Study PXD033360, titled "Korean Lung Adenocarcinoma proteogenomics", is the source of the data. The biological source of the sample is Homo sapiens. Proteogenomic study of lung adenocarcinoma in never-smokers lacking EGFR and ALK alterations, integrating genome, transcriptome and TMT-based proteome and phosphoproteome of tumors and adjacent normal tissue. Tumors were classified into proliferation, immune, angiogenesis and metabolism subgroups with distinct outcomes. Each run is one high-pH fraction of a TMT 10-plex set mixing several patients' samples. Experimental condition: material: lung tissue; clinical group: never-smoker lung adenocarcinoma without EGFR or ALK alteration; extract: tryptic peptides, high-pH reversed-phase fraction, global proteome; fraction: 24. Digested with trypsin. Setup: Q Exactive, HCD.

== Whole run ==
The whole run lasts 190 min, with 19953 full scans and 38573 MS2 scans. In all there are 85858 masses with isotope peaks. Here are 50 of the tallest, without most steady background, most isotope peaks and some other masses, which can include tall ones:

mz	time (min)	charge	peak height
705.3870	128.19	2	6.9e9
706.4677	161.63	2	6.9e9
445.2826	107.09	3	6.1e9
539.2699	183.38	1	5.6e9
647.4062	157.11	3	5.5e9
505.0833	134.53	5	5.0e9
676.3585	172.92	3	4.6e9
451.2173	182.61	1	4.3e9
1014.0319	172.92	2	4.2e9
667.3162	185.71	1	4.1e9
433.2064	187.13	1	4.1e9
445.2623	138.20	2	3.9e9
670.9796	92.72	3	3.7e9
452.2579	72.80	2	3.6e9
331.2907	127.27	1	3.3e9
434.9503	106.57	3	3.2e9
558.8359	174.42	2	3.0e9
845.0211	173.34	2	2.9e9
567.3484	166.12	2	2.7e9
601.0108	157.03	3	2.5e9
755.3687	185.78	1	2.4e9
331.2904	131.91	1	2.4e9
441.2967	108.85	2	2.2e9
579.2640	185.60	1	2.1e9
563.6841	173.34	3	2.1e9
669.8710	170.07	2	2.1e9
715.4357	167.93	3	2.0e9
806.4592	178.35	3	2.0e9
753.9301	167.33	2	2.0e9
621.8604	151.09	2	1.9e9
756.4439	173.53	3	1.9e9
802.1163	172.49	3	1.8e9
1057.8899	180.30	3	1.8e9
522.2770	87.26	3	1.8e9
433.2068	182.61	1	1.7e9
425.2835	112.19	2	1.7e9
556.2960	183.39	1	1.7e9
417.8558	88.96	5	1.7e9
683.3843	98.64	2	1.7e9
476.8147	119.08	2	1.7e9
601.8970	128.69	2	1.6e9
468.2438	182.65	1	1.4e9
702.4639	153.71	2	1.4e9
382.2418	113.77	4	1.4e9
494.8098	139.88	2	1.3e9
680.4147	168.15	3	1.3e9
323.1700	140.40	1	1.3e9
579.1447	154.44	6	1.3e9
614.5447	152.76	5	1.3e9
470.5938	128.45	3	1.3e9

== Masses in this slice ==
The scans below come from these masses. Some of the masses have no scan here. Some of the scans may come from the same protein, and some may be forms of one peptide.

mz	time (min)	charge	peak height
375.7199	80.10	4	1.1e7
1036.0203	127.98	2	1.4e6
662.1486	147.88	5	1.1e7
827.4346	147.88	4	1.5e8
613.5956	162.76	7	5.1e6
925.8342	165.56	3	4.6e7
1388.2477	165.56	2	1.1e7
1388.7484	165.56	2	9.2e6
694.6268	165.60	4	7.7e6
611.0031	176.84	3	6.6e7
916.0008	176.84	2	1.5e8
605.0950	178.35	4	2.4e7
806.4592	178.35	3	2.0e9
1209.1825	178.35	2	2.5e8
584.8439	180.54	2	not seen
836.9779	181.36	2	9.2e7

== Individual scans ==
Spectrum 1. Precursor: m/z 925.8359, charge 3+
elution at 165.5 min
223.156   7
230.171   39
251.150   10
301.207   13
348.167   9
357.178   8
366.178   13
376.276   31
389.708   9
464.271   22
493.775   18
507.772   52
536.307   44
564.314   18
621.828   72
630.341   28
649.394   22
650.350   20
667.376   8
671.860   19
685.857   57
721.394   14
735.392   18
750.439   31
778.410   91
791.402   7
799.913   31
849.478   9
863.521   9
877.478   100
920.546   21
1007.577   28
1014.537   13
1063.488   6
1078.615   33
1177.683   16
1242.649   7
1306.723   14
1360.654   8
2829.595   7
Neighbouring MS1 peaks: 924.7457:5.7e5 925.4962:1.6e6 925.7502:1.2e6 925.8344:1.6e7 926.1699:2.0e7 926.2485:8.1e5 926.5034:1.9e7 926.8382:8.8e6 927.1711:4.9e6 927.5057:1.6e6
Call: (tmt)-AYWQVHLDQVEVASGLTLC(cam)K(tmt)
ID confidence: 0.99
Assigned peaks: 223.156 internal-HL-28 | 230.171 cleaved tag | 251.150 internal-HL | 301.207 b1 | 357.178 internal-LDQ | 366.178 internal-HLD | 376.276 y1 | 464.271 b2 | 507.772 b6^2 | 536.307 y2 | 564.314 b7^2 | 621.828 b8^2 | 649.394 y3 | 650.350 b3 | 685.857 b9^2 | 735.392 b10^2 | 750.439 y4 | 778.410 b4 | 791.402 b11-17^2 | 799.913 b11^2 | 849.478 a5 | 863.521 y5 | 877.478 b5 | 920.546 y6 | 1007.577 y7 | 1014.537 b6 | 1078.615 y8 | 1177.683 y9 | 1242.649 b8 | 1306.723 y10

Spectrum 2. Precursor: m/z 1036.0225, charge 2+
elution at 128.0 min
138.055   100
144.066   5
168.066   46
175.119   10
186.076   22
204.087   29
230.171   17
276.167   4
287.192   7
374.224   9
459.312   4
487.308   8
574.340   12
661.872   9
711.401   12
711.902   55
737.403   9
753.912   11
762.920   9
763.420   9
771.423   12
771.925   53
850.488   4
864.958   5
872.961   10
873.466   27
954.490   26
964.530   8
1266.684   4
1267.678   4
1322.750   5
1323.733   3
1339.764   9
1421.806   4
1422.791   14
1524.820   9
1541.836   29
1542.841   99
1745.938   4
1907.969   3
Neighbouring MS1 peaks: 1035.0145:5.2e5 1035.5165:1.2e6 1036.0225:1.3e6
Call: (tmt)-GSLSYLN(HexNAc2Hex2)VTR at M+2
ID confidence: 0.90
Assigned peaks: 138.055 oxonium HexNAc fragment | 144.066 oxonium HexNAc fragment | 168.066 oxonium HexNAc-2H2O | 175.119 y1 | 186.076 oxonium HexNAc-H2O | 204.087 oxonium HexNAc | 230.171 cleaved tag | 276.167 y2 | 287.192 b1 | 374.224 b2 | 459.312 a3 | 487.308 b3 | 574.340 b4 | 737.403 b5 | 771.423 Y1^2 | 771.925 Y1^2 M+1 | 850.488 b6 | 872.961 Y2^2 | 873.466 Y2^2 M+1 | 964.530 b7 | 1541.836 Y1 | 1542.841 Y1 M+1

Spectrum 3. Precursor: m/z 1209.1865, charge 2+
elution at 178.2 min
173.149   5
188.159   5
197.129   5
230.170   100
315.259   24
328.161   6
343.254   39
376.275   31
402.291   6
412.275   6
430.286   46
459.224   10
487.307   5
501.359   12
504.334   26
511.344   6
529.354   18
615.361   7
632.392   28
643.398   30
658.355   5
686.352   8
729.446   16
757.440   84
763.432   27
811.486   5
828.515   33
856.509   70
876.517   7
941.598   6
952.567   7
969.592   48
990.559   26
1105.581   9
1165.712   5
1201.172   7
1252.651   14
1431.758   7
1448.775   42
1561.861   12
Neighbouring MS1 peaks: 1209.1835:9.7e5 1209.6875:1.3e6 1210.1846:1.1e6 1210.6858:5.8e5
Call: (tmt)-ISVNNVLPVFDNLMQQK(tmt)
ID confidence: 0.99
Assigned peaks: 197.129 internal-PV | 230.170 cleaved tag | 315.259 a1 | 328.161 internal-VNN | 343.254 b1 | 376.275 y1 | 402.291 a2 | 412.275 b2-18 | 430.286 b2 | 459.224 internal-PVFD | 487.307 y2-17 | 501.359 a3 | 504.334 y2 | 511.344 b3-18 | 529.354 b3 | 615.361 y3-17 | 632.392 y3 | 643.398 b4 | 686.352 internal-PVFDNL | 729.446 a5 | 757.440 b5 | 763.432 y4 | 828.515 a6 | 856.509 b6 | 876.517 y5 | 941.598 a7 | 952.567 b7-17 | 969.592 b7 | 990.559 y6 | 1105.581 y7 | 1165.712 b9 | 1252.651 y8 | 1431.758 y10-17 | 1448.775 y10 | 1561.861 y11

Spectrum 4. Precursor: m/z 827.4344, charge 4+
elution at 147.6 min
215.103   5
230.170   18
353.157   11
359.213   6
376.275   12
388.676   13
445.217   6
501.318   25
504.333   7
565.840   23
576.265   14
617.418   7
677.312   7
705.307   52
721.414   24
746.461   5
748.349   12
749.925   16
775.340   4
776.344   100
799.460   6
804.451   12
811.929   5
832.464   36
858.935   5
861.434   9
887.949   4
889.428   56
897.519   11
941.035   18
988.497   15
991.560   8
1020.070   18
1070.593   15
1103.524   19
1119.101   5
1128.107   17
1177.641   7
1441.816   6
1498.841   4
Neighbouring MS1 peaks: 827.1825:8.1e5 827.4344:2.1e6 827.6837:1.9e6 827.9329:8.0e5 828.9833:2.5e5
Call: (tmt)-EGC(cam)EAIVDTGTSLM(ox)VGPVDEVRELQK(tmt)
ID confidence: 0.90
Assigned peaks: 215.103 internal-VD | 230.170 cleaved tag | 359.213 b1 | 376.275 y1 | 501.318 y6^2 | 504.333 y2 | 565.840 y7^2 | 576.265 b3 | 617.418 y3 | 677.312 a4 | 705.307 b4 | 721.414 y10^2 | 746.461 y4 | 748.349 a5 | 749.925 y11^2 | 776.344 b5 | 799.460 y12^2 | 861.434 a6 | 889.428 b6 | 988.497 b7 | 1103.524 b8 | 1441.816 y10 | 1498.841 y11

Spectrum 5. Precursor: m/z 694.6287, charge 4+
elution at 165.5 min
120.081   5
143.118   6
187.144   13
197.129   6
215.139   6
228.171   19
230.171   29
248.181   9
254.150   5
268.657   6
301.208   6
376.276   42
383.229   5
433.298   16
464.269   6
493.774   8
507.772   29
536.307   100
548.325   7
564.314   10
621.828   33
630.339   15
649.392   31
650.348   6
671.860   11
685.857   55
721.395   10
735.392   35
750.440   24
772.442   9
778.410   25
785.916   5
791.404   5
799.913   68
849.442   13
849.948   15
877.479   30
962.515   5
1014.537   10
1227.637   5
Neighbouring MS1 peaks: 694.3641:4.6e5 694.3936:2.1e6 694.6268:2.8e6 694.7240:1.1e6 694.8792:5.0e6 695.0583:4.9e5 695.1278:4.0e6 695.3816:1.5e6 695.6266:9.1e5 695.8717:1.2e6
The same neutral mass as scan 1, in a different charge state and at about the same time. Shared peaks include that scan's b8^2, b9^2, b10^2, b11^2, y1, y2, y3 and y4.
Call: (tmt)-AYWQVHLDQVEVASGLTLC(cam)K(tmt)
ID confidence: 0.99
Assigned peaks: 187.144 internal-LT-28 | 197.129 internal-LT-18 | 215.139 internal-LT | 230.171 cleaved tag | 268.657 y2^2 | 301.208 b1 | 376.276 y1 | 464.269 b2 | 507.772 b6^2 | 536.307 y2 | 564.314 b7^2 | 621.828 b8^2 | 649.392 y3 | 650.348 b3 | 685.857 b9^2 | 735.392 b10^2 | 750.440 y4 | 778.410 b4 | 791.404 b11-17^2 | 799.913 b11^2 | 849.442 b12^2 | 849.948 b12^2 M+1 | 877.479 b5 | 1014.537 b6

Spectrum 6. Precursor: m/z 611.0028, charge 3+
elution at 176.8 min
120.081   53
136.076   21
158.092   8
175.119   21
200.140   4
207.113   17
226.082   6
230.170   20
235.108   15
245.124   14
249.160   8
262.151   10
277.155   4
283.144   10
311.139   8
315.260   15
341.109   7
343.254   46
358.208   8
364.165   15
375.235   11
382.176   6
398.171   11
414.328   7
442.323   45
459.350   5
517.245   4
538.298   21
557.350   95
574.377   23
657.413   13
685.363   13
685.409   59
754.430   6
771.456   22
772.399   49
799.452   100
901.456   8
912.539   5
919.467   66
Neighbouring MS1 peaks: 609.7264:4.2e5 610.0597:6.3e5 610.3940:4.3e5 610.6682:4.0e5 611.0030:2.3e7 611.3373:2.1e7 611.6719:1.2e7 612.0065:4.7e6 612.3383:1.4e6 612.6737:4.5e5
Call: (tmt)-LVDQNIFSFYLSR
ID confidence: 0.99
Assigned peaks: 120.081 immonium F | 136.076 immonium Y | 158.092 y1-17 | 175.119 y1 | 207.113 internal-FS-28 | 230.170 cleaved tag | 235.108 internal-FS | 245.124 y2-17 | 249.160 internal-YL-28 | 262.151 y2 | 277.155 internal-YL | 283.144 internal-FY-28 | 311.139 internal-FY | 315.260 a1 | 343.254 b1 | 358.208 y3-17 | 364.165 internal-FSF-18 | 375.235 y3 | 382.176 internal-FSF | 398.171 internal-SFY | 414.328 a2 | 442.323 b2 | 538.298 y4 | 557.350 b3 | 657.413 a4 | 685.363 y5 | 685.409 b4 | 771.456 a5 | 772.399 y6 | 799.452 b5 | 901.456 y7-18 | 912.539 b6 | 919.467 y7

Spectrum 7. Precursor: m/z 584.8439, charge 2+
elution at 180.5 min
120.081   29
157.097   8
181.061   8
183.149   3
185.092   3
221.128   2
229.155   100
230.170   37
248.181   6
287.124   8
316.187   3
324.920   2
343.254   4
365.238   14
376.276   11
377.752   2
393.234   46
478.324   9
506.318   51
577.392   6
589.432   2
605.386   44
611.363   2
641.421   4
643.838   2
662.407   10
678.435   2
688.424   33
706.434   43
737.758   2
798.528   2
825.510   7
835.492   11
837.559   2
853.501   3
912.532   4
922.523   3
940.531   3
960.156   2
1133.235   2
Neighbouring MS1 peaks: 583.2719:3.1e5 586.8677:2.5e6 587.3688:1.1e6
Call: (tmt)-YLVTFSPL
ID confidence: 0.99
Assigned peaks: 120.081 immonium F | 157.097 internal-SP-28 | 185.092 internal-SP | 229.155 y2 | 230.170 cleaved tag | 316.187 y3 | 365.238 a1 | 393.234 b1 | 478.324 a2 | 506.318 b2 | 577.392 a3 | 605.386 b3 | 678.435 a4 | 688.424 b4-18 | 706.434 b4 | 825.510 a5 | 835.492 b5-18 | 853.501 b5 | 922.523 b6-18 | 940.531 b6

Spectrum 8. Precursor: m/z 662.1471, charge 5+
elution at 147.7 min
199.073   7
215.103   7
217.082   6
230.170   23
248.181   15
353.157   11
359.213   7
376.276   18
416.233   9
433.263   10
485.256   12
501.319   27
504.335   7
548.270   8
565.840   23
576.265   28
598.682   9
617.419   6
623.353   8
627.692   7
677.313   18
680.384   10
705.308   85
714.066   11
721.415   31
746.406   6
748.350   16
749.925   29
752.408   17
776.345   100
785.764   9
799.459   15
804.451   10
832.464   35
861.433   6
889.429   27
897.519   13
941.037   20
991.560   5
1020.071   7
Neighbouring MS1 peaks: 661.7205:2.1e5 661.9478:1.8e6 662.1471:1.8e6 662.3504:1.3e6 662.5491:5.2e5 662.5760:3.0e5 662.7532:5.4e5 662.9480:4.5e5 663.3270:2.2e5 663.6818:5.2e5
The same neutral mass as scan 4, in a different charge state and at about the same time. The peaks in common include scan 4's y1, y2, y3, y6^2, y7^2, y10^2, y11^2 and y12^2.
Call: (tmt)-EGC(cam)EAIVDTGTSLM(ox)VGPVDEVRELQK(tmt)
ID confidence: 0.99
Assigned peaks: 199.073 internal-DT-18 | 215.103 internal-VD | 217.082 internal-DT | 230.170 cleaved tag | 359.213 b1 | 376.276 y1 | 416.233 b2 | 501.319 y6^2 | 504.335 y2 | 548.270 a3 | 565.840 y7^2 | 576.265 b3 | 617.419 y3 | 623.353 y8^2 | 677.313 a4 | 705.308 b4 | 721.415 y10^2 | 748.350 a5 | 749.925 y11^2 | 776.345 b5 | 799.459 y12^2 | 861.433 a6 | 889.429 b6

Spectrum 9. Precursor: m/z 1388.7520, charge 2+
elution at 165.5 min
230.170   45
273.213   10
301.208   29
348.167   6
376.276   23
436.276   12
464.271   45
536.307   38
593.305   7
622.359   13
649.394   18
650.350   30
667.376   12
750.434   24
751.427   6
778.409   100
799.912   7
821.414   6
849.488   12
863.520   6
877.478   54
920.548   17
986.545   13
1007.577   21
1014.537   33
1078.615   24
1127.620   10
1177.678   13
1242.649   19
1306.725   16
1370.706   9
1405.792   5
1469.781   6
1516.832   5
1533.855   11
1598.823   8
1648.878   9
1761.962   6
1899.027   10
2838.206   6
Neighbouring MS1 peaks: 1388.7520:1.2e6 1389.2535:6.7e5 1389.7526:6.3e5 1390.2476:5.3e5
Call: (tmt)-AYWQVHLDQVEVASGLTLC(cam)K(tmt) at M+1
ID confidence: 0.99
Assigned peaks: 230.170 cleaved tag | 273.213 a1 | 301.208 b1 | 376.276 y1 | 436.276 a2 | 464.271 b2 | 536.307 y2 | 622.359 a3 | 649.394 y3 | 650.350 b3 | 750.434 y4 | 778.409 b4 | 799.912 b11^2 | 849.488 a5 | 863.520 y5 | 877.478 b5 | 920.548 y6 | 986.545 a6 | 1007.577 y7 | 1014.537 b6 | 1078.615 y8 | 1127.620 b7 | 1177.678 y9 | 1242.649 b8 | 1306.725 y10 | 1370.706 b9 | 1405.792 y11 | 1469.781 b10 | 1516.832 y12-17 | 1533.855 y12 | 1598.823 b11 | 1648.878 y13 | 1761.962 y14 | 1899.027 y15

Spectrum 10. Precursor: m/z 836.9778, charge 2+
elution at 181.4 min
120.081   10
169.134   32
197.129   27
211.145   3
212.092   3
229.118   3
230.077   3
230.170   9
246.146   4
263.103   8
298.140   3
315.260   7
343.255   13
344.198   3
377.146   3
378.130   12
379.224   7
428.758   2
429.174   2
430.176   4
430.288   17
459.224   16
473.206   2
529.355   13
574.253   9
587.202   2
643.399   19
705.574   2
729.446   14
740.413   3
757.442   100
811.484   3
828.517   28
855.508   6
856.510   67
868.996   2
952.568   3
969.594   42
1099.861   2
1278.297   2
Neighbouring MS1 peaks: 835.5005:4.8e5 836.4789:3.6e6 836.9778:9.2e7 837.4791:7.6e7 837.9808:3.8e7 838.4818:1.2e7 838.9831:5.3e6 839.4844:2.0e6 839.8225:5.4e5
Against scan 3, the neutral mass is about 744.42 Da lighter. Shared peaks include scan 3's b1, b2, b3, b4, b5, b6 and b7. Shifted by that mass: scan 3's y6 to 246.146 (y2 here).
Call: (tmt)-ISVNNVLPVFDNL
ID confidence: 0.99
Assigned peaks: 120.081 immonium F | 169.134 internal-PV-28 | 197.129 internal-PV | 211.145 internal-LP | 229.118 y2-17 | 230.077 internal-DN | 230.170 cleaved tag | 246.146 y2 | 263.103 internal-FD | 315.260 a1 | 343.255 b1 | 344.198 internal-PVF | 377.146 internal-FDN | 430.288 b2 | 459.224 internal-PVFD | 529.355 b3 | 643.399 b4 | 729.446 a5 | 740.413 b5-17 | 757.442 b5 | 828.517 a6 | 856.510 b6 | 952.568 b7-17 | 969.594 b7

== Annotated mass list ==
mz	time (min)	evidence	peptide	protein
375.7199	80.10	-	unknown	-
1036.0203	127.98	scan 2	(tmt)-GSLSYLN(HexNAc2Hex2)VTR at M+2	CTSD
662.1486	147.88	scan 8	(tmt)-EGC(cam)EAIVDTGTSLM(ox)VGPVDEVRELQK(tmt)	CTSD
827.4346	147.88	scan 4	(tmt)-EGC(cam)EAIVDTGTSLM(ox)VGPVDEVRELQK(tmt)	CTSD
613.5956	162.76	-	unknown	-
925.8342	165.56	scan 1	(tmt)-AYWQVHLDQVEVASGLTLC(cam)K(tmt)	CTSD
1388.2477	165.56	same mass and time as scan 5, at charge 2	(tmt)-AYWQVHLDQVEVASGLTLC(cam)K(tmt)	CTSD
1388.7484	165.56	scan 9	(tmt)-AYWQVHLDQVEVASGLTLC(cam)K(tmt) at M+1	CTSD
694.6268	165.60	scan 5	(tmt)-AYWQVHLDQVEVASGLTLC(cam)K(tmt)	CTSD
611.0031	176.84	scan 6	(tmt)-LVDQNIFSFYLSR	CTSD
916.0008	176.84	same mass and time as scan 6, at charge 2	(tmt)-LVDQNIFSFYLSR	CTSD
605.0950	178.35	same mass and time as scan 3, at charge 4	(tmt)-ISVNNVLPVFDNLMQQK(tmt)	CTSD
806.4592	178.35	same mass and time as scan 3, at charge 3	(tmt)-ISVNNVLPVFDNLMQQK(tmt)	CTSD
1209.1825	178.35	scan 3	(tmt)-ISVNNVLPVFDNLMQQK(tmt)	CTSD
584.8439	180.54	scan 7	(tmt)-YLVTFSPL	EIF3B
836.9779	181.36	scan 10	(tmt)-ISVNNVLPVFDNL	CTSD

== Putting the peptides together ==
- Scans 1, 2, 3, 4, 5, 6, 8, 9 and 10: 6 peptides of Cathepsin D (CTSD, P07339). These scans cover residues 206-235, 257-266 and 268-313 of its 412 residues.